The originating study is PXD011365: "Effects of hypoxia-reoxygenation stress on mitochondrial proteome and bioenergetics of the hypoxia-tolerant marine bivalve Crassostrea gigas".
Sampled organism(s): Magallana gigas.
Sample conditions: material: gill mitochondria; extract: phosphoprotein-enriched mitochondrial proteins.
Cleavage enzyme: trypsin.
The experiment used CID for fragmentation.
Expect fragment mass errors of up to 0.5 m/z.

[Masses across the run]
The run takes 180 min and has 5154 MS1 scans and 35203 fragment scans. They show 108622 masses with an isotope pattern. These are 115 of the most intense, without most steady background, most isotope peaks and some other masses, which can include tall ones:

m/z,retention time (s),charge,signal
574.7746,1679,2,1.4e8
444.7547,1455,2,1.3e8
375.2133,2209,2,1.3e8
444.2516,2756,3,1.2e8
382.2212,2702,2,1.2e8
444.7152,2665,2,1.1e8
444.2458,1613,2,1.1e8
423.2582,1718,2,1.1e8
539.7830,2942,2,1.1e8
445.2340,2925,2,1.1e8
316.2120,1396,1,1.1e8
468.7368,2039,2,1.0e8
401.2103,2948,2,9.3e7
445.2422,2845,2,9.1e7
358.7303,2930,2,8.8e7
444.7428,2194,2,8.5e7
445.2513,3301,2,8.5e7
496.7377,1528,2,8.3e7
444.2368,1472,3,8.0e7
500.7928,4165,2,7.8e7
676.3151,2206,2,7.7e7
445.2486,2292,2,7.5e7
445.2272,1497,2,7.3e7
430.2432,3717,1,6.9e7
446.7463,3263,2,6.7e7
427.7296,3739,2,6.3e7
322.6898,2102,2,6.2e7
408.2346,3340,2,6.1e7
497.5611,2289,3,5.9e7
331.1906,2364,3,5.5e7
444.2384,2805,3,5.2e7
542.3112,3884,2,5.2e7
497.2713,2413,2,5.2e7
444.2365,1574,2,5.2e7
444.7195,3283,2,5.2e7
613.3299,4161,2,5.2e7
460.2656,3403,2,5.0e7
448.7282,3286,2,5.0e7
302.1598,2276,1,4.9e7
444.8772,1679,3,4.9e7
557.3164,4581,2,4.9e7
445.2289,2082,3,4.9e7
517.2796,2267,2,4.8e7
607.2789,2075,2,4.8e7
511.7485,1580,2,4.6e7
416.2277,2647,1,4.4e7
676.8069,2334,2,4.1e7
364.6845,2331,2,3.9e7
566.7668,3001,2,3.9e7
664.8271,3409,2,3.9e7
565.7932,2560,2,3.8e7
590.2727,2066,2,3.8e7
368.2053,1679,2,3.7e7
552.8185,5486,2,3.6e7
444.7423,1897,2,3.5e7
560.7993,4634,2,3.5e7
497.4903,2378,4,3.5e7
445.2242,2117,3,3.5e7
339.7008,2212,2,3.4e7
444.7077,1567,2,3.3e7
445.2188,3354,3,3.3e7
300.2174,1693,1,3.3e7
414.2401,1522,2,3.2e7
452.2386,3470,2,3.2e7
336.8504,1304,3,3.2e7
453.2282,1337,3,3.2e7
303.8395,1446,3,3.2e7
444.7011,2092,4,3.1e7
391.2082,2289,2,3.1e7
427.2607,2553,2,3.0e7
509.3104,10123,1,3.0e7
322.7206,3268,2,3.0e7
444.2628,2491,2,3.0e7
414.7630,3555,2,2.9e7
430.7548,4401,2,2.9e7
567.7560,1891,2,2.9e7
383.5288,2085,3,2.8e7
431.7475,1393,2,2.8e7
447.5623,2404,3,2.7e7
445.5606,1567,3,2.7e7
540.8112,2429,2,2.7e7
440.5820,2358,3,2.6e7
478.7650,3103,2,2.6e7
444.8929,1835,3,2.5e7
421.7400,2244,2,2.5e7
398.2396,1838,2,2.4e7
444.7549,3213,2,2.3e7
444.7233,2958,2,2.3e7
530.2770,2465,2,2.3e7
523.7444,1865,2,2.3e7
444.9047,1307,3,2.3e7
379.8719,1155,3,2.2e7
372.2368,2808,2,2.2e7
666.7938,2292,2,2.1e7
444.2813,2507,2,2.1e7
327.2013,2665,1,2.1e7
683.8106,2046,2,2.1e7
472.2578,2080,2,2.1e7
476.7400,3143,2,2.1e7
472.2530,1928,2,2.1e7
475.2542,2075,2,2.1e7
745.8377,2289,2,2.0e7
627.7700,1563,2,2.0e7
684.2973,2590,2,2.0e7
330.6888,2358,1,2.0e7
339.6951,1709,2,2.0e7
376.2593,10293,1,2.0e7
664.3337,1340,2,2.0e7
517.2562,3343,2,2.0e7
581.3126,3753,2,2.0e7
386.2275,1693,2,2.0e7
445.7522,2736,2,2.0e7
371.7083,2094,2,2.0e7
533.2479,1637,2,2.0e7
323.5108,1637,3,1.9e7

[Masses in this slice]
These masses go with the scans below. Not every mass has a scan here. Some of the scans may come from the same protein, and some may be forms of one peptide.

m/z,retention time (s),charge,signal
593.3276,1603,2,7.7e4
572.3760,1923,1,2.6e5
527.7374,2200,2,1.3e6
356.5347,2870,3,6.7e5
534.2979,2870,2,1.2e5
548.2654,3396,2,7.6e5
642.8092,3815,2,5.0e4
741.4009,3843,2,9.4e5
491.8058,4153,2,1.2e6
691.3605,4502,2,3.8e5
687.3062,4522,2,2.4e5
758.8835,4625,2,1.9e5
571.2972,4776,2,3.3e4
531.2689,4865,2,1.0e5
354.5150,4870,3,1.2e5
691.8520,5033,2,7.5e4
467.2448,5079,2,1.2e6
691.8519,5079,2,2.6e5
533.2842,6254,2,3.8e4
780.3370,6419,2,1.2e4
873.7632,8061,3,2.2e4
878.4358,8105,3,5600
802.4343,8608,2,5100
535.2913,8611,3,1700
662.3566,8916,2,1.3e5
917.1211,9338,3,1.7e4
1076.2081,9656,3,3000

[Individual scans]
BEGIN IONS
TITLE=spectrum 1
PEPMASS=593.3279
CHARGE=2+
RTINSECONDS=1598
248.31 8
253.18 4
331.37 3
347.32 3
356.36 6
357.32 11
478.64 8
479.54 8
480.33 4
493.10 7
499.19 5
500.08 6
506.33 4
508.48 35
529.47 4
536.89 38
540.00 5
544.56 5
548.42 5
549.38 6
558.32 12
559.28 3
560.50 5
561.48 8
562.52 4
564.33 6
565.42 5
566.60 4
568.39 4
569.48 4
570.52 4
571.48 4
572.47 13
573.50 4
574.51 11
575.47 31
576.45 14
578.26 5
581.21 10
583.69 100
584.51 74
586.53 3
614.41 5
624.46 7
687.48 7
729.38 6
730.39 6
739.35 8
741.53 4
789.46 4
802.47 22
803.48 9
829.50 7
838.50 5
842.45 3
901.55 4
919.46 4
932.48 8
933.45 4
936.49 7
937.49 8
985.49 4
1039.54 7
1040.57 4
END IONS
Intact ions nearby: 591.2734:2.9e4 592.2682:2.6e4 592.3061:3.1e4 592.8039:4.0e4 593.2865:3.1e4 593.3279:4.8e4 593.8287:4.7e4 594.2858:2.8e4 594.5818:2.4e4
Assignment: LGGGVDDSKPIK (99%)
Source protein: Ribosomal protein S6 kinase (A0A8W8K5X8, Magallana gigas)
Fragment matches: 356.36 (a5), 357.32 (y3), 508.48 (y10^2+), 536.89 (y11^2+), 572.47 (y5), 573.50 (y5 isotope), 614.41 (b7), 687.48 (y6), 802.47 (y7), 803.48 (y7 isotope), 829.50 (b9), 901.55 (y8), 1039.54 (b11), 1040.57 (b11 isotope)

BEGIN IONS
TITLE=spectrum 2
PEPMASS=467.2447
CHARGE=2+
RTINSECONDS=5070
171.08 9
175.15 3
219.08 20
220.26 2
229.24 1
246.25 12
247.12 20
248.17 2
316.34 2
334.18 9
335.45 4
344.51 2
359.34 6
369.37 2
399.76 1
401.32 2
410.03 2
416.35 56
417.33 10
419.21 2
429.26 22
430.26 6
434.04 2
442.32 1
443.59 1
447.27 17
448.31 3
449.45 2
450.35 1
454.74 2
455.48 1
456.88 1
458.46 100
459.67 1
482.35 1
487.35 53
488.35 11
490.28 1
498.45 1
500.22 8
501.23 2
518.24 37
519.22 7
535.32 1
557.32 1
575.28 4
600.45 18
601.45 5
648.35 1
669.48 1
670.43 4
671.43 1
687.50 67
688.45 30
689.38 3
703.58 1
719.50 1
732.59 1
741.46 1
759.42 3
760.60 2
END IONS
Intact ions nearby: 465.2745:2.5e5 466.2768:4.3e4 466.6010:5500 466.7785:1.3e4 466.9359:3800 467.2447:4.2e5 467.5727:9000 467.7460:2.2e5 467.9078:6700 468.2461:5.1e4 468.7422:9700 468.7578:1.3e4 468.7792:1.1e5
Assignment: DMSLAGLAR (99%)
Source protein: Trifunctional enzyme subunit alpha, mitochondrial (CGI_10023439, K1QSX8, Magallana gigas)
Fragment matches: 175.15 (y1), 219.08 (a2), 246.25 (y2), 247.12 (b2), 334.18 (b3), 344.51 (y7^2+), 359.34 (y3), 416.35 (y4), 417.33 (y4 isotope), 429.26 (b4-18), 447.27 (b4), 448.31 (b4 isotope), 458.46 (precursor-18^2+), 487.35 (y5), 488.35 (y5 isotope), 500.22 (b5-18), 501.23 (b5-18 isotope), 518.24 (b5), 519.22 (b5 isotope), 575.28 (b6), 600.45 (y6), 601.45 (y6 isotope), 687.50 (y7), 688.45 (b7), 689.38 (b7 isotope), 759.42 (b8), 760.60 (b8 isotope)

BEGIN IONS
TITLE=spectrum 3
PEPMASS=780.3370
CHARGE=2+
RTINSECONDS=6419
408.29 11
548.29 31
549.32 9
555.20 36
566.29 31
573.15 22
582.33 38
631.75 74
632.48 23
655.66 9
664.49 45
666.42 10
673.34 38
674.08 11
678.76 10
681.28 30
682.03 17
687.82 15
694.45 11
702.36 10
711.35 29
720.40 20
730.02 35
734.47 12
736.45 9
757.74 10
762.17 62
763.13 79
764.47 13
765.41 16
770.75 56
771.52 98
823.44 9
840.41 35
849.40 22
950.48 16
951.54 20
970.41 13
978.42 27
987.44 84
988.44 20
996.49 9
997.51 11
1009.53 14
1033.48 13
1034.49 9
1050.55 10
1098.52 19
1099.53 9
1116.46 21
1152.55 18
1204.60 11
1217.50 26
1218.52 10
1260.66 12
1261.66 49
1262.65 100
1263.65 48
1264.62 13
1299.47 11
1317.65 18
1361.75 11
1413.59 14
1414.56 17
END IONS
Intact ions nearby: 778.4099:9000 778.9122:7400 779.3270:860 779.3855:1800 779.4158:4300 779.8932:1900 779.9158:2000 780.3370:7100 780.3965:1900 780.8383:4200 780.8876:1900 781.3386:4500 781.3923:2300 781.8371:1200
Assignment: DVQTEFEEC(pam)FNK (90%)
Source protein: Trifunctional enzyme subunit alpha, mitochondrial (CGI_10023439, K1QSX8, Magallana gigas)
Fragment matches: 408.29 (y3), 555.20 (b5-18), 573.15 (b5), 582.33 (y4), 673.34 (y10^2+), 702.36 (b6-18), 711.35 (y5), 720.40 (b6), 771.52 (precursor-18^2+), 840.41 (y6), 849.40 (b7), 970.41 (y7-17), 978.42 (b8), 987.44 (y7), 988.44 (y7 isotope), 1098.52 (y8-18), 1099.53 (y8-18 isotope), 1116.46 (y8), 1152.55 (b9), 1217.50 (y9), 1218.52 (y9 isotope), 1299.47 (b10), 1413.59 (b11)

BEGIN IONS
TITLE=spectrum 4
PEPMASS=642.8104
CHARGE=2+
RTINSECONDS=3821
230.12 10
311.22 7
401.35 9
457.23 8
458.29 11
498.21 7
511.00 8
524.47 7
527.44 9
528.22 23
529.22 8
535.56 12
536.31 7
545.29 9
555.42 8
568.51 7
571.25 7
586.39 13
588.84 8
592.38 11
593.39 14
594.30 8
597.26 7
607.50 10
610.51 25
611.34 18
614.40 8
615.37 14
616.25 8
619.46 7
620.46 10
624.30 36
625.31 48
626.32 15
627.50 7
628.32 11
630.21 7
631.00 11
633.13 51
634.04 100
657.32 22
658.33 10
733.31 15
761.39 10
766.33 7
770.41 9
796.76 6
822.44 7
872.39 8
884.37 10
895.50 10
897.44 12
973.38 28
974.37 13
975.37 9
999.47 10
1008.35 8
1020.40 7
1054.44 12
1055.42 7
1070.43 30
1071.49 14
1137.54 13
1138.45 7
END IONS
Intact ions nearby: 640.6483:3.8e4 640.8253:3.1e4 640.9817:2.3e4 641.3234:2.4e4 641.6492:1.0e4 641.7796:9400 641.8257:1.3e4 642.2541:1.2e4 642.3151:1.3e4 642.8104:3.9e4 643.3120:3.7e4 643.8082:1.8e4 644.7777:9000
Assignment: ITADNLEAM(ox)YK (99%)
Source protein: Large ribosomal subunit protein uL18 (CGI_10027192, K1RPF7, Magallana gigas)
Fragment matches: 401.35 (b4), 457.23 (y3), 498.21 (b5-17), 528.22 (y4), 529.22 (y4 isotope), 586.39 (y10^2+), 628.32 (b6), 634.04 (precursor-18^2+), 657.32 (y5), 658.33 (y5 isotope), 770.41 (y6), 884.37 (y7), 999.47 (y8), 1070.43 (y9), 1071.49 (y9 isotope)

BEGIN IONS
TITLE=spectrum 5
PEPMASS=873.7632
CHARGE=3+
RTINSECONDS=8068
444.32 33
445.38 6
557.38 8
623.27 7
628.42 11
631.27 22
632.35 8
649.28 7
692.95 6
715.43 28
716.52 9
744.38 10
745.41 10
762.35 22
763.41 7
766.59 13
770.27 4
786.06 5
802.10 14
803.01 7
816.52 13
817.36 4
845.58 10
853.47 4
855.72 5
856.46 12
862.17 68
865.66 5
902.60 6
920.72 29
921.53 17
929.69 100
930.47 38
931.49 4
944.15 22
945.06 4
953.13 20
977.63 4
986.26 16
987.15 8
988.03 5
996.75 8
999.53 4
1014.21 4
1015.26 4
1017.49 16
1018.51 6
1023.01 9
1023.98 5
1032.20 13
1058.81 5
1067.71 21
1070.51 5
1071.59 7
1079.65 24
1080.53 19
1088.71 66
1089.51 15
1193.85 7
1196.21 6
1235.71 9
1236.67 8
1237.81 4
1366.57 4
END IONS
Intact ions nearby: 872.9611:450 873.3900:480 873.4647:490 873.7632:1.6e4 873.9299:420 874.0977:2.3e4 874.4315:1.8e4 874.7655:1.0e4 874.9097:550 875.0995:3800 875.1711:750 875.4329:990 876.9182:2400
Assignment: EVEQYIPEHC(cam)VFASNTSALPISK (99%)
Source protein: Trifunctional enzyme subunit alpha, mitochondrial (CGI_10023439, K1QSX8, Magallana gigas)
Fragment matches: 444.32 (y4), 445.38 (y4 isotope), 557.38 (y5), 628.42 (y6), 631.27 (b5-18), 649.28 (b5), 692.95 (b11^2+), 715.43 (y7), 716.52 (y7 isotope), 744.38 (b6-18), 762.35 (b6), 763.41 (b6 isotope), 766.59 (b12^2+), 802.10 (b13^2+), 816.52 (y8), 817.36 (y8 isotope), 845.58 (b14^2+), 902.60 (b15^2+), 929.69 (y17^2+), 944.15 (b16-18^2+), 953.13 (b16^2+), 986.26 (y18^2+), 999.53 (y10-18), 1017.49 (y10), 1018.51 (y10 isotope), 1023.01 (b18-18^2+), 1032.20 (b18^2+), 1067.71 (y19^2+), 1071.59 (y11-17), 1079.65 (b19-18^2+), 1088.71 (b19^2+ or y11), 1196.21 (y21^2+), 1235.71 (y12), 1366.57 (b11-18)

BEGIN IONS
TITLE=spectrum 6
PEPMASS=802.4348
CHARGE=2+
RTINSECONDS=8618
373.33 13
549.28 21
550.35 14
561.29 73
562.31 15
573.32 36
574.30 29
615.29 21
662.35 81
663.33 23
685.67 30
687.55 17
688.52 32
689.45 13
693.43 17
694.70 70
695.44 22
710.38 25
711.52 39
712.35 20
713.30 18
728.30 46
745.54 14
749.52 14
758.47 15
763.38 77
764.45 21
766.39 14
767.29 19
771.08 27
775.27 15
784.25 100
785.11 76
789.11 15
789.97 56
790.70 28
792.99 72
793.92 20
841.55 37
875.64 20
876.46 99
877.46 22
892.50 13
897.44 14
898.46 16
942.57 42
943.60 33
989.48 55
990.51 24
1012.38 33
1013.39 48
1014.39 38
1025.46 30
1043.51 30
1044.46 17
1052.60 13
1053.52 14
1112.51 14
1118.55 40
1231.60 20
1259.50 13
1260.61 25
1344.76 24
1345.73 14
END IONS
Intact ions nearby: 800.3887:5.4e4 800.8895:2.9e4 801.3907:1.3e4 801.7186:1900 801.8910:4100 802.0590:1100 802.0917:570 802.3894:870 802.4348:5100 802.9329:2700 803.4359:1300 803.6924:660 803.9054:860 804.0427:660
Assignment: MQLLEIITTPETSK (99%)
Source protein: Trifunctional enzyme subunit alpha, mitochondrial (CGI_10023439, K1QSX8, Magallana gigas)
Fragment matches: 373.33 (b3 or y7-18^2+), 561.29 (y5), 562.31 (y5 isotope), 615.29 (b5), 662.35 (y6), 663.33 (y6 isotope), 710.38 (b6-18), 728.30 (b6), 763.38 (y7), 764.45 (y7 isotope), 841.55 (b7), 876.46 (y8), 877.46 (y8 isotope), 942.57 (b8), 989.48 (y9), 990.51 (y9 isotope), 1043.51 (b9), 1044.46 (b9 isotope), 1118.55 (y10), 1231.60 (y11), 1344.76 (y12), 1345.73 (y12 isotope)

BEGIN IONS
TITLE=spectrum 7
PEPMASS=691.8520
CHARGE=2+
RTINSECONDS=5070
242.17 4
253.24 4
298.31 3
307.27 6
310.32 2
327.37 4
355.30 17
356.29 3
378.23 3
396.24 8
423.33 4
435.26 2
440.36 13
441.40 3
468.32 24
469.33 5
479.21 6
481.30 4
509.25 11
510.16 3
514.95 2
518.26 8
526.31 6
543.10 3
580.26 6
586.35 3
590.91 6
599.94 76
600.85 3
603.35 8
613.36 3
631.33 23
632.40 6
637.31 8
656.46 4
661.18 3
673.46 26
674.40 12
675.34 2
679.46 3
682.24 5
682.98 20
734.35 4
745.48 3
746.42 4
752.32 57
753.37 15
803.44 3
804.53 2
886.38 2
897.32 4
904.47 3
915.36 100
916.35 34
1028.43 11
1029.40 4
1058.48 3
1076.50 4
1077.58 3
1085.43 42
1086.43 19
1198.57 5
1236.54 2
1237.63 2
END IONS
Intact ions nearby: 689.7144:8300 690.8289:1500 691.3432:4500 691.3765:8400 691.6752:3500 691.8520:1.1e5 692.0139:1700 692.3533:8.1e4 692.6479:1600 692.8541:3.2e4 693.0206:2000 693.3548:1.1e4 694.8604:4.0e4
Assignment: ALIGLYN(deam)GTTAC(cam)K (99%)
Source protein: Trifunctional enzyme subunit alpha, mitochondrial (CGI_10023439, K1QSX8, Magallana gigas)
Fragment matches: 298.31 (b3), 307.27 (y2), 355.30 (b4), 356.29 (b4 isotope), 378.23 (y3), 440.36 (a5), 468.32 (b5), 469.33 (b5 isotope), 479.21 (y4), 580.26 (y5), 599.94 (y11^2+), 603.35 (a6), 613.36 (b6-18), 631.33 (b6), 632.40 (b6 isotope), 637.31 (y6), 656.46 (y12^2+), 682.98 (precursor-18^2+), 734.35 (y7-18), 746.42 (b7), 752.32 (y7), 753.37 (y7 isotope), 803.44 (b8), 886.38 (b9-18), 897.32 (y8-18), 904.47 (b9), 915.36 (y8), 916.35 (y8 isotope), 1028.43 (y9), 1029.40 (y9 isotope), 1058.48 (b11-18), 1076.50 (b11), 1077.58 (b11 isotope), 1085.43 (y10), 1086.43 (y10 isotope), 1198.57 (y11), 1236.54 (b12), 1237.63 (b12 isotope)

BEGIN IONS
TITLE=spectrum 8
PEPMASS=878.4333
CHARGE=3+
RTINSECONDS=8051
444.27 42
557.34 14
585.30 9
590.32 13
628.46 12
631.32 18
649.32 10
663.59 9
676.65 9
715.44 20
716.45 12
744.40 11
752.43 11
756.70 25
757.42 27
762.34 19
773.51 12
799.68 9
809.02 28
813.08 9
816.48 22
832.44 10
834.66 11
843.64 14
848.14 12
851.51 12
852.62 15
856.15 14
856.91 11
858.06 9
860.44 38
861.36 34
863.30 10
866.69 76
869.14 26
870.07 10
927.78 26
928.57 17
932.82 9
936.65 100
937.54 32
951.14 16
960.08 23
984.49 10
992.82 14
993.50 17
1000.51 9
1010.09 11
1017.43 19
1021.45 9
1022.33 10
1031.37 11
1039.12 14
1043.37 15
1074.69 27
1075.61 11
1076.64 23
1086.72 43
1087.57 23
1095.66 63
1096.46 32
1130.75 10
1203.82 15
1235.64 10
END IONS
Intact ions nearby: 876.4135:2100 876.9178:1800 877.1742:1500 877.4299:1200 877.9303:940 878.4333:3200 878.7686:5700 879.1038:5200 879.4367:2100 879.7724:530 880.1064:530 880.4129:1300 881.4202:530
Compared with scan 5, this peptide measures about 14.01 Da heavier. Shared peaks include that scan's b6, y4, y5, y6, y7, y8, y10 and y12. Moved by the same mass, divided by the ion's charge: that scan's b12^2+ to 773.51, b13^2+ to 809.02, b14^2+ to 852.62, b16^2+ to 960.08, b18^2+ to 1039.12.
Assignment: EVEQYIPE(me)HC(cam)VFASNTSALPISK (85%)
Source protein: Trifunctional enzyme subunit alpha, mitochondrial (CGI_10023439, K1QSX8, Magallana gigas)
Fragment matches: 444.27 (y4), 557.34 (y5), 628.46 (y6), 649.32 (b5), 715.44 (y7), 716.45 (y7 isotope), 744.40 (b6-18), 762.34 (b6), 773.51 (b12^2+), 809.02 (b13^2+), 816.48 (y8), 852.62 (b14^2+), 936.65 (y17^2+), 960.08 (b16^2+), 993.50 (y18^2+), 1000.51 (y10-17), 1017.43 (y10), 1039.12 (b18^2+), 1074.69 (y19^2+), 1086.72 (b19-18^2+), 1095.66 (b19^2+), 1235.64 (y12)

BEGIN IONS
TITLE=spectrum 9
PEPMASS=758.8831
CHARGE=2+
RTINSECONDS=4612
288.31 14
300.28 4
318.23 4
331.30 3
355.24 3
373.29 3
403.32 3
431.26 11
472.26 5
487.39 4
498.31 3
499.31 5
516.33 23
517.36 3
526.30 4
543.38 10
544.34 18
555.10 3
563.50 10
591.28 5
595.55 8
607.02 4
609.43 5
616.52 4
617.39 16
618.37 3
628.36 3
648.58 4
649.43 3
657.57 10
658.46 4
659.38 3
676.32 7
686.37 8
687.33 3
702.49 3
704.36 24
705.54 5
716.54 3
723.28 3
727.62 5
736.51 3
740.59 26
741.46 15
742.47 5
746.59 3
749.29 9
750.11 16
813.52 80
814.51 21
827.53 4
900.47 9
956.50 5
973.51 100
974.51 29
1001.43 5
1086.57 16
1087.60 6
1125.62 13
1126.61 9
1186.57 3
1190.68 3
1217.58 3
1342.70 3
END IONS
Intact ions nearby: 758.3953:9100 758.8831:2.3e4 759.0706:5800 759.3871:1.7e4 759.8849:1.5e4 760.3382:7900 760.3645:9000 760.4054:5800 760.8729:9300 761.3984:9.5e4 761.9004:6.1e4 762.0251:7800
Assignment: LGEMIC(cam)PVTGQGVR (99%)
Source protein: 28S ribosomal protein S17, mitochondrial (A0A8W8K1A8, Magallana gigas)
Fragment matches: 300.28 (b3), 331.30 (y3), 403.32 (a4), 431.26 (b4), 487.39 (y9^2+), 498.31 (y5-18), 499.31 (y5-17), 516.33 (y5), 517.36 (y5 isotope), 526.30 (b5-18), 544.34 (b5), 609.43 (y11^2+), 617.39 (y6), 618.37 (y6 isotope), 676.32 (a6), 686.37 (b6-18), 702.49 (y13^2+), 704.36 (b6), 705.54 (b6 isotope), 716.54 (y7), 750.11 (precursor-18^2+), 813.52 (y8), 814.51 (y8 isotope), 900.47 (b8), 956.50 (y9-17), 973.51 (y9), 974.51 (y9 isotope), 1001.43 (b9), 1086.57 (y10), 1087.60 (y10 isotope), 1186.57 (b11), 1217.58 (y11), 1342.70 (b13)

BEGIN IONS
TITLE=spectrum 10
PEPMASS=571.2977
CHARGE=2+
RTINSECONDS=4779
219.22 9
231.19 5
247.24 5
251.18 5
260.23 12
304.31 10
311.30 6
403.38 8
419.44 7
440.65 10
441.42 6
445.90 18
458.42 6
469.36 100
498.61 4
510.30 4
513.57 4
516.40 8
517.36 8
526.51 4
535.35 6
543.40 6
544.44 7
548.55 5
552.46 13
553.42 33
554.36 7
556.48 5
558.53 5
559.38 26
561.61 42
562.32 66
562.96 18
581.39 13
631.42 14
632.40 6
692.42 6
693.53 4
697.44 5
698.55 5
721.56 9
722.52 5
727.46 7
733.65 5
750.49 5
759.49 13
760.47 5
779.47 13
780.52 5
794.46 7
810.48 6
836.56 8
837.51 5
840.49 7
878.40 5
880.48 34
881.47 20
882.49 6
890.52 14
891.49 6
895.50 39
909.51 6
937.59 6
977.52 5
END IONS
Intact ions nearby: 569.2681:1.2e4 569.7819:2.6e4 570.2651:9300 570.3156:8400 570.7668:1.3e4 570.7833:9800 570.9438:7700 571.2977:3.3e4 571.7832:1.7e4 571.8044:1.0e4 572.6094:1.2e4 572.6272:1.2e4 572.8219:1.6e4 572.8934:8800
Assignment: FVTNVFATDK (98%)
Source protein: Cadherin domain-containing protein (A0A8W8LX26, Magallana gigas)
Fragment matches: 219.22 (a2), 247.24 (b2), 543.40 (b5-18), 562.32 (precursor-18^2+), 581.39 (y5), 779.47 (b7), 780.52 (b7 isotope), 794.46 (y7), 880.48 (b8), 881.47 (b8 isotope), 895.50 (y8)

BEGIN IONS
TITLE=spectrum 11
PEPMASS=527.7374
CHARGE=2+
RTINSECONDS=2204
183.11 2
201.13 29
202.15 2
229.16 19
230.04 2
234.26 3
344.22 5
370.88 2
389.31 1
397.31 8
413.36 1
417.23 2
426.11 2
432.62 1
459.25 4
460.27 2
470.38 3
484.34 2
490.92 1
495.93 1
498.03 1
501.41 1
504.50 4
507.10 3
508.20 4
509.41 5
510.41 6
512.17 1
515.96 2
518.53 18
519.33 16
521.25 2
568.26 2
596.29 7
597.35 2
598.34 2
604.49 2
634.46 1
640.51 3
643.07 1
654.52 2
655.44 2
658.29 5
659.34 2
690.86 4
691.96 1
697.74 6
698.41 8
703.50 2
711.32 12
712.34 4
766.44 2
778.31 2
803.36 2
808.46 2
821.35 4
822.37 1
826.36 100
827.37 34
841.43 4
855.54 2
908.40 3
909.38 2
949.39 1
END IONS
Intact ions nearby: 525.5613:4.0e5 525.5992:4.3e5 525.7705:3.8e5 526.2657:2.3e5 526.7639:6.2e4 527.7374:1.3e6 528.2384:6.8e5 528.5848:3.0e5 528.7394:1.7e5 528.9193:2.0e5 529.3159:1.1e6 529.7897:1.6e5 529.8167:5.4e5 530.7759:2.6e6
Assignment: DIDDAQYSK (99%)
Source protein: Cadherin domain-containing protein (A0A8W8LX26, Magallana gigas)
Fragment matches: 201.13 (a2), 229.16 (b2), 234.26 (y2), 344.22 (b3), 397.31 (y3), 459.25 (b4), 470.38 (y8^2+), 508.20 (y4-17), 518.53 (precursor-18^2+), 596.29 (y5), 597.35 (y5 isotope), 658.29 (b6), 659.34 (b6 isotope), 711.32 (y6), 712.34 (y6 isotope), 821.35 (b7), 822.37 (b7 isotope), 826.36 (y7), 827.37 (y7 isotope), 908.40 (b8), 909.38 (b8 isotope)

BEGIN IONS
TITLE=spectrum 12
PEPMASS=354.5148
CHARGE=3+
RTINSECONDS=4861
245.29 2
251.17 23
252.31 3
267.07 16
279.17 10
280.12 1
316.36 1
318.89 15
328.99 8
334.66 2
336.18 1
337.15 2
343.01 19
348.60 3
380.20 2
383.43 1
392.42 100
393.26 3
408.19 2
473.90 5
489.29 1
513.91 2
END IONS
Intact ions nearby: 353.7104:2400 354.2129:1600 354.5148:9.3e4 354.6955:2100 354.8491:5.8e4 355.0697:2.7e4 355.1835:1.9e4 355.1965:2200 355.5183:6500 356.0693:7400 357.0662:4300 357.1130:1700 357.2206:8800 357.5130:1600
Assignment: DYFFDKVK (99%)
Source protein: Trifunctional enzyme subunit alpha, mitochondrial (CGI_10023439, K1QSX8, Magallana gigas)
Fragment matches: 251.17 (a2), 279.17 (b2), 318.89 (y5^2+), 392.42 (y6^2+), 408.19 (b3-18), 473.90 (y7^2+)

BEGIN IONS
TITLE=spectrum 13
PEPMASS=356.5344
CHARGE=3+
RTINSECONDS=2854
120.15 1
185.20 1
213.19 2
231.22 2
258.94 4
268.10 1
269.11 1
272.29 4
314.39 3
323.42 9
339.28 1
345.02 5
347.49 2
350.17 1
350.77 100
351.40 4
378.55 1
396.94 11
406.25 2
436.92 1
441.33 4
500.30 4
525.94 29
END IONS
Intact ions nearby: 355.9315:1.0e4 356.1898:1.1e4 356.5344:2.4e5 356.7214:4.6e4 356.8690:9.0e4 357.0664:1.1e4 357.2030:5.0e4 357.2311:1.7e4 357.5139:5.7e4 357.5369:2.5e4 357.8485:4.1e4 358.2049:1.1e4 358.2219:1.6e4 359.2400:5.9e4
Assignment: QFFEQIKK (90%)
Source protein: Cadherin domain-containing protein (A0A8W8LX26, Magallana gigas)
Fragment matches: 323.42 (y5^2+), 350.77 (precursor-18^3+), 396.94 (y6^2+)

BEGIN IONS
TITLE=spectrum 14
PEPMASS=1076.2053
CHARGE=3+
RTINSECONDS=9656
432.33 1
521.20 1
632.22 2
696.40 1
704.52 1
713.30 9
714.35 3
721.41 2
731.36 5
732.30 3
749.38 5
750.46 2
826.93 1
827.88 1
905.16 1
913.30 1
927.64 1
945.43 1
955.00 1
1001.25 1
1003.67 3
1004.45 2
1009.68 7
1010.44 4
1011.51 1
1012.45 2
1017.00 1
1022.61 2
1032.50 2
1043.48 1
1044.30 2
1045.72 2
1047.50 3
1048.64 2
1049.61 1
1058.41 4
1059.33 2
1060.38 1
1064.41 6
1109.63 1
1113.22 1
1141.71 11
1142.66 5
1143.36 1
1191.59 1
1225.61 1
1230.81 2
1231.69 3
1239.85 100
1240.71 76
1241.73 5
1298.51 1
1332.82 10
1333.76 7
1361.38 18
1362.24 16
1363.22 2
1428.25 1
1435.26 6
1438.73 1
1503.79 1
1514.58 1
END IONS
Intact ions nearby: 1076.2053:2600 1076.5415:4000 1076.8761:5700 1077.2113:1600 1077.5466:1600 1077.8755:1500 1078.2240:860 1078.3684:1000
Assignment: VTTGFGWPVGMATLADEVGIDVAAHVAEDLGK (90%)
Source protein: Trifunctional enzyme subunit alpha, mitochondrial (CGI_10023439, K1QSX8, Magallana gigas)
Fragment matches: 632.22 (y6), 713.30 (y7-18), 749.38 (b7), 750.46 (b7 isotope), 1009.68 (y30^3+), 1047.50 (y21^2+), 1141.71 (y23^2+), 1239.85 (y25^2+), 1332.82 (y26^2+), 1361.38 (y27^2+)

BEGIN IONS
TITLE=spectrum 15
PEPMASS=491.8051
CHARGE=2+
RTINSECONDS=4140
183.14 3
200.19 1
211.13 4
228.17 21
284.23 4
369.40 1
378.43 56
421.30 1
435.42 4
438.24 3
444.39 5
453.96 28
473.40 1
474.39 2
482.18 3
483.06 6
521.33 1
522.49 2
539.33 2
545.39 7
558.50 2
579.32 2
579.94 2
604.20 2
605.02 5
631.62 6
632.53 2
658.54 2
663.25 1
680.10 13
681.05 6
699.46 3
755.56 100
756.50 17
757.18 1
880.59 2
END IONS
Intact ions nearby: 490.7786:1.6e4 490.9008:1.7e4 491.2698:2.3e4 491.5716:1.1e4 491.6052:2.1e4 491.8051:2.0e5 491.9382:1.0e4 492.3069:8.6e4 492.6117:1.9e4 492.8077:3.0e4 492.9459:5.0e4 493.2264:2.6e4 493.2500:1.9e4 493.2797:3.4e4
Assignment: INPITGVIR (98%)
Source protein: Cadherin domain-containing protein (A0A8W8LX26, Magallana gigas)
Fragment matches: 200.19 (a2), 211.13 (b2-17), 228.17 (b2), 378.43 (y7^2+), 421.30 (b4-17), 435.42 (y8^2+), 438.24 (b4), 444.39 (y4), 483.06 (precursor-18^2+), 521.33 (b5-18), 539.33 (b5), 545.39 (y5), 579.32 (b6-17), 755.56 (y7), 756.50 (y7 isotope)

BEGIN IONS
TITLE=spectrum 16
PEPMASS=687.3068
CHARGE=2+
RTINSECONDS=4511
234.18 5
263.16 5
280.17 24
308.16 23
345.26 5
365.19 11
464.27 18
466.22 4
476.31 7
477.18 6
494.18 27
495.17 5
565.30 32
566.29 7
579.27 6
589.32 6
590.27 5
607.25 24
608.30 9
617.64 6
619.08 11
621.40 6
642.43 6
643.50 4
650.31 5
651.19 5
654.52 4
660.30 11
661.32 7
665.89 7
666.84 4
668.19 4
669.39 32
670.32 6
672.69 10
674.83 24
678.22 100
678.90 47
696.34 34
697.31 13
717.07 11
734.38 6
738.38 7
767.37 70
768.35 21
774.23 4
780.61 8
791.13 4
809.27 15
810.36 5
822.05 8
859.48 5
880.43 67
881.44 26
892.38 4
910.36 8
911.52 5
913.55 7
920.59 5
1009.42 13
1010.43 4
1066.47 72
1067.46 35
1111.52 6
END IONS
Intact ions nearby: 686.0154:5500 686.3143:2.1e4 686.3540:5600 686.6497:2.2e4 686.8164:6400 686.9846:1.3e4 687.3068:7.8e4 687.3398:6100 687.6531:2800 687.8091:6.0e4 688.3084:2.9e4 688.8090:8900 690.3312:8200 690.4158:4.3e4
Assignment: C(cam)FGELAMTTESK (99%)
Source protein: Trifunctional enzyme subunit alpha, mitochondrial (CGI_10023439, K1QSX8, Magallana gigas)
Fragment matches: 234.18 (y2), 280.17 (a2), 308.16 (b2), 345.26 (y3-18), 365.19 (b3), 464.27 (y4), 466.22 (a4), 476.31 (b4-18), 494.18 (b4), 495.17 (b4 isotope), 565.30 (y5), 566.29 (y5 isotope), 579.27 (a5), 589.32 (b5-18), 607.25 (b5), 608.30 (b5 isotope), 650.31 (a6), 660.30 (b6-18), 696.34 (y6), 697.31 (y6 isotope), 767.37 (y7), 768.35 (y7 isotope), 809.27 (b7), 810.36 (b7 isotope), 880.43 (y8), 881.44 (y8 isotope), 892.38 (b8-18), 910.36 (b8), 911.52 (b8 isotope), 1009.42 (y9), 1010.43 (y9 isotope), 1066.47 (y10), 1067.46 (y10 isotope)

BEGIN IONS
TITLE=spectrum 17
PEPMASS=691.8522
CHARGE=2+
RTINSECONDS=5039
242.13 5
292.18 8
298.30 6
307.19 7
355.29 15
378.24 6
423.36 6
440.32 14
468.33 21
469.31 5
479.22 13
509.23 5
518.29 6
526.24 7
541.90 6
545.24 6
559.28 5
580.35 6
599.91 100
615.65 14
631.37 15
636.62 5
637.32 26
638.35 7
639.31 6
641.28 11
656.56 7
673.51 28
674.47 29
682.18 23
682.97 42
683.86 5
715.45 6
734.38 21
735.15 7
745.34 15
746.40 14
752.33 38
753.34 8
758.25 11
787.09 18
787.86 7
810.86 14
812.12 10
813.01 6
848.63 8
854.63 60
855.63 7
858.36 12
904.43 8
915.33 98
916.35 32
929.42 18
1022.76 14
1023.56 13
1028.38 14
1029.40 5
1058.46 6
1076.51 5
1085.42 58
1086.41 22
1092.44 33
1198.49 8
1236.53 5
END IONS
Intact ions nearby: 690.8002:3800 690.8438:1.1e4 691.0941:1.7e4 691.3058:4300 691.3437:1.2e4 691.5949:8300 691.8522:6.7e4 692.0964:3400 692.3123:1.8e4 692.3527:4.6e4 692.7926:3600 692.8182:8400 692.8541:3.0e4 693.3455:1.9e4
The same precursor as scan 7. The peaks in common include scan 7's y6, y7, y8, y9, y10, y11, y11^2+ and y12^2+.
Assignment: ALIGLYN(deam)GTTAC(cam)K (98%)
Source protein: Trifunctional enzyme subunit alpha, mitochondrial (CGI_10023439, K1QSX8, Magallana gigas)
Fragment matches: 298.30 (b3), 307.19 (y2), 355.29 (b4), 378.24 (y3), 440.32 (a5), 468.33 (b5), 469.31 (b5 isotope), 479.22 (y4), 580.35 (y5), 599.91 (y11^2+), 631.37 (b6), 637.32 (y6), 638.35 (y6 isotope), 656.56 (y12^2+), 682.97 (precursor-18^2+), 734.38 (y7-18), 752.33 (y7), 753.34 (y7 isotope), 904.43 (b9), 915.33 (y8), 916.35 (y8 isotope), 1028.38 (y9), 1029.40 (y9 isotope), 1058.46 (b11-18), 1076.51 (b11), 1085.42 (y10), 1086.41 (y10 isotope), 1198.49 (y11), 1236.53 (b12)

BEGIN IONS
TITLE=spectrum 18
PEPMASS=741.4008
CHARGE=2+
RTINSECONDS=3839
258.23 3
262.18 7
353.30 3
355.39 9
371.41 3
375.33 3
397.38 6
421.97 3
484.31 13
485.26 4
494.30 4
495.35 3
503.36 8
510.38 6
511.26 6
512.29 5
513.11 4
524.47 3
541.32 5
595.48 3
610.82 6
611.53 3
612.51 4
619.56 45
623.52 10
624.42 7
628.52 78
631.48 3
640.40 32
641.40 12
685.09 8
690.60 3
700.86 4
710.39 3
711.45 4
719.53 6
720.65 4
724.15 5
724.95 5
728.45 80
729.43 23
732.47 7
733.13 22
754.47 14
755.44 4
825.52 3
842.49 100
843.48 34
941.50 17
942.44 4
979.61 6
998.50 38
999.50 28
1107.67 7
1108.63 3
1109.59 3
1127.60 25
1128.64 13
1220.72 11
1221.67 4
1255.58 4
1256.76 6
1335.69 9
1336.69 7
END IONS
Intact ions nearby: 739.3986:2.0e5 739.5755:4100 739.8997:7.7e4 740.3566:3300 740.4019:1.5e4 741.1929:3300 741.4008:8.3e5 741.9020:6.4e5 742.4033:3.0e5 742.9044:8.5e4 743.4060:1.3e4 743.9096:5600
Assignment: LLQEGVNPQQLDK (99%)
Source protein: Trifunctional enzyme subunit alpha, mitochondrial (CGI_10023439, K1QSX8, Magallana gigas)
Fragment matches: 262.18 (y2), 355.39 (b3), 375.33 (y3), 484.31 (b4), 503.36 (y4), 541.32 (b5), 612.51 (a6), 619.56 (y11-18^2+), 623.52 (b6-17), 628.52 (y11^2+), 631.48 (y5), 640.40 (b6), 641.40 (b6 isotope), 685.09 (y12^2+), 710.39 (y6-18), 711.45 (y6-17), 728.45 (y6), 729.43 (y6 isotope), 732.47 (precursor-18^2+), 754.47 (b7), 755.44 (b7 isotope), 825.52 (y7-17), 842.49 (y7), 843.48 (y7 isotope), 941.50 (y8), 942.44 (y8 isotope), 979.61 (b9), 998.50 (y9), 999.50 (y9 isotope), 1107.67 (b10), 1108.63 (b10 isotope), 1127.60 (y10), 1128.64 (y10 isotope), 1220.72 (b11), 1221.67 (b11 isotope), 1255.58 (y11), 1335.69 (b12), 1336.69 (b12 isotope)

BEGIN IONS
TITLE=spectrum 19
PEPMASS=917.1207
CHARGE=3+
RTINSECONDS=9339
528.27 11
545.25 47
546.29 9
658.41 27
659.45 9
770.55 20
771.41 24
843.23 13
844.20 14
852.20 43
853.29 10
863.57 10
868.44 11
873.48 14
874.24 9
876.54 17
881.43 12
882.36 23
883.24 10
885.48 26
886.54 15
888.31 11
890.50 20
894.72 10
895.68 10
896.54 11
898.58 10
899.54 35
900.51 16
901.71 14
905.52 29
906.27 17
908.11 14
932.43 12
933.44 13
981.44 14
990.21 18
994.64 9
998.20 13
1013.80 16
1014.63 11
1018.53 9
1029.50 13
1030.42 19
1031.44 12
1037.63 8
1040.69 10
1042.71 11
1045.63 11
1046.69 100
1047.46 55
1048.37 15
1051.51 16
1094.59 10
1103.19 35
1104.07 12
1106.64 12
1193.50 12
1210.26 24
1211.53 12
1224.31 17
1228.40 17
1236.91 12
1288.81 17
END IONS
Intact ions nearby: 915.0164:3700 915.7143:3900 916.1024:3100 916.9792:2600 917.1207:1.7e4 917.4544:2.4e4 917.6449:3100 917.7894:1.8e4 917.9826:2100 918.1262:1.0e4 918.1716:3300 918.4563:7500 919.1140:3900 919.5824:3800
Assignment: NYN(deam)GASYYIYPTTELLNLLNQQR (70%) / N(deam)YNGASYYIYPTTELLNLLNQQR (15%)
These differ only in where the modification sits.
Source protein: Cadherin domain-containing protein (A0A8W8LX26, Magallana gigas), if the peptide is right
Fragment matches (best match): 528.27 (y4-17), 545.25 (y4), 546.29 (y4 isotope), 658.41 (y5), 659.45 (y5 isotope), 770.55 (y13^2+), 771.41 (y6), 852.20 (y14^2+), 868.44 (y7-17), 876.54 (b15^2+), 885.48 (y7), 886.54 (y7 isotope), 899.54 (y15-18^2+), 990.21 (y16^2+ or b17^2+), 1030.42 (b9-17), 1031.44 (b9-17 isotope), 1046.69 (b18^2+), 1103.19 (b19^2+), 1193.50 (b10-17), 1224.31 (b21^2+)

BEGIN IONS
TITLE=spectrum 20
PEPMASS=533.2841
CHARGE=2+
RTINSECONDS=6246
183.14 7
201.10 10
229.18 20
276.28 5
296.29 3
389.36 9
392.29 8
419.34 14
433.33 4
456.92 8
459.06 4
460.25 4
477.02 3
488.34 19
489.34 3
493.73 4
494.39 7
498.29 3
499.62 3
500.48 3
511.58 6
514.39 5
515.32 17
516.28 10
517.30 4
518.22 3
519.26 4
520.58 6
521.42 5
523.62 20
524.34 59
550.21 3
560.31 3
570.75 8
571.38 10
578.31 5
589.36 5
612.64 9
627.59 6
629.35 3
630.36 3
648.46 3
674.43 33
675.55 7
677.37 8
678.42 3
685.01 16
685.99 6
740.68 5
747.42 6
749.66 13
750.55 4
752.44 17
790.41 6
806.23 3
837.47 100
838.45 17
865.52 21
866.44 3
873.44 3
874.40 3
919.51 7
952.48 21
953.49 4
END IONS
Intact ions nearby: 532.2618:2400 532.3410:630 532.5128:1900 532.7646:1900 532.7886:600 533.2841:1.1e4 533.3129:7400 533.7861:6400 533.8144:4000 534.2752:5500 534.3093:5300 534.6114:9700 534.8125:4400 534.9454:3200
Assignment: LDYWVLEK (99%)
Source protein: 28S ribosomal protein S17, mitochondrial (A0A8W8K1A8, Magallana gigas)
Fragment matches: 201.10 (a2), 229.18 (b2), 276.28 (y2), 389.36 (y3), 392.29 (b3), 419.34 (y6^2+), 488.34 (y4), 489.34 (y4 isotope), 524.34 (precursor-18^2+), 560.31 (b4-18), 578.31 (b4), 674.43 (y5), 675.55 (y5 isotope), 677.37 (b5), 678.42 (b5 isotope), 790.41 (b6), 837.47 (y6), 838.45 (y6 isotope), 919.51 (b7), 952.48 (y7), 953.49 (y7 isotope)

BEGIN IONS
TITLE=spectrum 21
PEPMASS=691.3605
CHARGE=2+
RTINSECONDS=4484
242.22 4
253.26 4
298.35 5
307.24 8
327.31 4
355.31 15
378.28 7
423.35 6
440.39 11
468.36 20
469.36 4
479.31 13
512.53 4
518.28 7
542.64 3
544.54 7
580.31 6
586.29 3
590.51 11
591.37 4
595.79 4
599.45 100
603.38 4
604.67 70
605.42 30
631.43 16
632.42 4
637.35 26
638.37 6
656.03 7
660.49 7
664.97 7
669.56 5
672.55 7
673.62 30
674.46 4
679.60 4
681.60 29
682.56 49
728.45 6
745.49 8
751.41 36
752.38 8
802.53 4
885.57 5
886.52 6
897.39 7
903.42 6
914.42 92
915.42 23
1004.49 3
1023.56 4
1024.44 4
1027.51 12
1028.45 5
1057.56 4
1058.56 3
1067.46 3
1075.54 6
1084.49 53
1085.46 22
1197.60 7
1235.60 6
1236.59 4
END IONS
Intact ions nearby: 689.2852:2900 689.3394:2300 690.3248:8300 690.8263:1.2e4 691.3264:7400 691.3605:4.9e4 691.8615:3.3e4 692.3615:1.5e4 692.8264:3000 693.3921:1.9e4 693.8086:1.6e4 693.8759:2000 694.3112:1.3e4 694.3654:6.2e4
Against scan 7, this peptide measures about 0.98 Da lighter. The peaks in common include that scan's b6, y2, y3, y4, y5, y6, y11^2+ and y12^2+.
Assignment: ALIGLYNGTTAC(cam)K (99%)
Source protein: Trifunctional enzyme subunit alpha, mitochondrial (CGI_10023439, K1QSX8, Magallana gigas)
Fragment matches: 298.35 (b3), 307.24 (y2), 327.31 (a4), 355.31 (b4), 378.28 (y3), 440.39 (a5), 468.36 (b5), 469.36 (b5 isotope), 479.31 (y4), 580.31 (y5), 590.51 (y11-18^2+), 599.45 (y11^2+), 631.43 (b6), 632.42 (b6 isotope), 637.35 (y6), 638.37 (y6 isotope), 656.03 (y12^2+), 682.56 (precursor-18^2+), 728.45 (b7-17), 745.49 (b7), 751.41 (y7), 752.38 (y7 isotope), 802.53 (b8), 885.57 (b9-18), 886.52 (b9-17), 897.39 (y8-17), 903.42 (b9), 914.42 (y8), 915.42 (y8 isotope), 1004.49 (b10), 1027.51 (y9), 1028.45 (y9 isotope), 1057.56 (b11-18), 1067.46 (y10-17), 1075.54 (b11), 1084.49 (y10), 1085.46 (y10 isotope), 1197.60 (y11), 1235.60 (b12), 1236.59 (b12 isotope)

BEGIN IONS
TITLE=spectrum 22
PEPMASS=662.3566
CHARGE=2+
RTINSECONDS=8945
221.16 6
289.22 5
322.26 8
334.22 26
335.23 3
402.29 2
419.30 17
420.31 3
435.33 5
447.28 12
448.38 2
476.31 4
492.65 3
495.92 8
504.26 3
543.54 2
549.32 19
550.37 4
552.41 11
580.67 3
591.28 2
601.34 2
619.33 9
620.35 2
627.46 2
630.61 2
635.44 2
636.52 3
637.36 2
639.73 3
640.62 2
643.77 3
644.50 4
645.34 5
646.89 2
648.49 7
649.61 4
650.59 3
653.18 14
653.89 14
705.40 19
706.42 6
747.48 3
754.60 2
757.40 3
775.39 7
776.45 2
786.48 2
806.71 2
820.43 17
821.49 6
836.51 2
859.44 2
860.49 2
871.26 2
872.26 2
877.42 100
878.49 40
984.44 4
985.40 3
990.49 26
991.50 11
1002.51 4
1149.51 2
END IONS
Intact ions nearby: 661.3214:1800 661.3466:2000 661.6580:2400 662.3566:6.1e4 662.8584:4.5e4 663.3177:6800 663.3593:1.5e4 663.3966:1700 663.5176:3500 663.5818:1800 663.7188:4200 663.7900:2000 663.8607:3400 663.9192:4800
Assignment: YGLIGDGVNLFR (99%)
Source protein: Cadherin domain-containing protein (A0A8W8LX26, Magallana gigas)
Fragment matches: 221.16 (b2), 322.26 (y2), 334.22 (b3), 419.30 (a4), 435.33 (y3), 447.28 (b4), 448.38 (b4 isotope), 476.31 (a5), 495.92 (y9^2+), 504.26 (b5), 549.32 (y4), 550.37 (y4 isotope), 552.41 (y10^2+), 601.34 (b6-18), 619.33 (b6), 620.35 (b6 isotope), 648.49 (y5), 653.18 (precursor-18^2+), 705.40 (y6), 706.42 (y6 isotope), 747.48 (a8), 757.40 (b8-18), 775.39 (b8), 776.45 (b8 isotope), 820.43 (y7), 821.49 (y7 isotope), 859.44 (y8-18), 877.42 (y8), 878.49 (y8 isotope), 984.44 (b10-18), 985.40 (b10-18 isotope), 990.49 (y9), 991.50 (y9 isotope), 1002.51 (b10)

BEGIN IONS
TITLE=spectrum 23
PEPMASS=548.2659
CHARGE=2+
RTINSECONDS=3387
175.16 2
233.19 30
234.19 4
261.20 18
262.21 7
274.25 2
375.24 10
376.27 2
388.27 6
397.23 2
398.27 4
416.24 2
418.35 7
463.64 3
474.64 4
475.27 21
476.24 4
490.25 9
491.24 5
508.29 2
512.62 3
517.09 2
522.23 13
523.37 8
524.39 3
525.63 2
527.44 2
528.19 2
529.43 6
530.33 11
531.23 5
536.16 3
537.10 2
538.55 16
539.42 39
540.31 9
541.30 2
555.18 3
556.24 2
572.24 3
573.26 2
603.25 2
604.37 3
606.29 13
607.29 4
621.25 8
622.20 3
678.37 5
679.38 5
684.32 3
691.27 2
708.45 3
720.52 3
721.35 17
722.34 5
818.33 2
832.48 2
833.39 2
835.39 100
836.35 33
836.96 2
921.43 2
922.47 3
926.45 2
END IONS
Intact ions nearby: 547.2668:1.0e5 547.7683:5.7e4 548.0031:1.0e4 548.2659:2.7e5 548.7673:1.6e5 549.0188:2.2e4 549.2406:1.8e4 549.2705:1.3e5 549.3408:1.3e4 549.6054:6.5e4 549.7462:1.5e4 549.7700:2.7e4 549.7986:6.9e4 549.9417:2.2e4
Assignment: FINDMSNVR (99%)
Source protein: Cadherin domain-containing protein (A0A8W8LX26, Magallana gigas)
Fragment matches: 175.16 (y1), 233.19 (a2), 261.20 (b2), 274.25 (y2), 375.24 (b3), 376.27 (b3 isotope), 388.27 (y3), 418.35 (y7^2+), 475.27 (y4), 476.24 (y4 isotope), 490.25 (b4), 539.42 (precursor-18^2+), 603.25 (b5-18), 606.29 (y5), 607.29 (y5 isotope), 621.25 (b5), 622.20 (b5 isotope), 691.27 (b6-17), 708.45 (b6), 721.35 (y6), 722.34 (y6 isotope), 818.33 (y7-17), 835.39 (y7), 836.35 (y7 isotope), 921.43 (b8)

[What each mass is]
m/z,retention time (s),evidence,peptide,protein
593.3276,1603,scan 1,LGGGVDDSKPIK,Ribosomal protein S6 kinase (A0A8W8K5X8)
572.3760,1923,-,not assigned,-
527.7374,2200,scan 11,DIDDAQYSK,Cadherin domain-containing protein (A0A8W8LX26)
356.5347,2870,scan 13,QFFEQIKK,Cadherin domain-containing protein (A0A8W8LX26)
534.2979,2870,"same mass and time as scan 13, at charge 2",QFFEQIKK,Cadherin domain-containing protein (A0A8W8LX26)
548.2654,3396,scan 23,FINDMSNVR,Cadherin domain-containing protein (A0A8W8LX26)
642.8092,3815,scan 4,ITADNLEAM(ox)YK,Large ribosomal subunit protein uL18 (K1RPF7)
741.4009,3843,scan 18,LLQEGVNPQQLDK,"Trifunctional enzyme subunit alpha, mitochondrial (K1QSX8)"
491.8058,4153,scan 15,INPITGVIR,Cadherin domain-containing protein (A0A8W8LX26)
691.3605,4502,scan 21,ALIGLYNGTTAC(cam)K,"Trifunctional enzyme subunit alpha, mitochondrial (K1QSX8)"
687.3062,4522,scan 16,C(cam)FGELAMTTESK,"Trifunctional enzyme subunit alpha, mitochondrial (K1QSX8)"
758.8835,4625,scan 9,LGEMIC(cam)PVTGQGVR,"28S ribosomal protein S17, mitochondrial (A0A8W8K1A8)"
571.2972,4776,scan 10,FVTNVFATDK,Cadherin domain-containing protein (A0A8W8LX26)
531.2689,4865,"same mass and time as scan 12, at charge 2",DYFFDKVK,"Trifunctional enzyme subunit alpha, mitochondrial (K1QSX8)"
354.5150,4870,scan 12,DYFFDKVK,"Trifunctional enzyme subunit alpha, mitochondrial (K1QSX8)"
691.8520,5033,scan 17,ALIGLYN(deam)GTTAC(cam)K,"Trifunctional enzyme subunit alpha, mitochondrial (K1QSX8)"
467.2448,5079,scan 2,DMSLAGLAR,"Trifunctional enzyme subunit alpha, mitochondrial (K1QSX8)"
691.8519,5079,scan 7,ALIGLYN(deam)GTTAC(cam)K,"Trifunctional enzyme subunit alpha, mitochondrial (K1QSX8)"
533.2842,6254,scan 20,LDYWVLEK,"28S ribosomal protein S17, mitochondrial (A0A8W8K1A8)"
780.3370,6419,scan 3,DVQTEFEEC(pam)FNK,"Trifunctional enzyme subunit alpha, mitochondrial (K1QSX8)"
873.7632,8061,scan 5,EVEQYIPEHC(cam)VFASNTSALPISK,"Trifunctional enzyme subunit alpha, mitochondrial (K1QSX8)"
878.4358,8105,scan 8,EVEQYIPE(me)HC(cam)VFASNTSALPISK,"Trifunctional enzyme subunit alpha, mitochondrial (K1QSX8)"
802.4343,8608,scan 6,MQLLEIITTPETSK,"Trifunctional enzyme subunit alpha, mitochondrial (K1QSX8)"
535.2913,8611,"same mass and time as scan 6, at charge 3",MQLLEIITTPETSK,"Trifunctional enzyme subunit alpha, mitochondrial (K1QSX8)"
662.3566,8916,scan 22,YGLIGDGVNLFR,Cadherin domain-containing protein (A0A8W8LX26)
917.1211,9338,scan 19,NYN(deam)GASYYIYPTTELLNLLNQQR (uncertain),"Cadherin domain-containing protein (A0A8W8LX26), if the peptide is right"
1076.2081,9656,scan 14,VTTGFGWPVGMATLADEVGIDVAAHVAEDLGK,"Trifunctional enzyme subunit alpha, mitochondrial (K1QSX8)"

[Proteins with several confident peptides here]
- Scans 2, 3, 5, 6, 7, 8, 12, 14, 16, 17, 18 and 21: 9 peptides of Trifunctional enzyme subunit alpha, mitochondrial (CGI_10023439, K1QSX8, Magallana gigas). These scans cover residues 1443-1454, 1657-1664, 1702-1726, 1767-1775, 1837-1859, 1882-1895 and 1937-1981 of its 2143 residues.
- Scans 9 and 20: 2 peptides of 28S ribosomal protein S17, mitochondrial (A0A8W8K1A8, Magallana gigas). These scans cover residues 77-84 and 118-131 of its 196 residues.
- Scans 10, 11, 13, 15, 22 and 23: 6 peptides of Cadherin domain-containing protein (A0A8W8LX26, Magallana gigas). These scans cover residues 44-52, 530-541, 1054-1063, 1308-1316, 1401-1409 and 1602-1609 of its 1865 residues. Scan 19 may belong here too.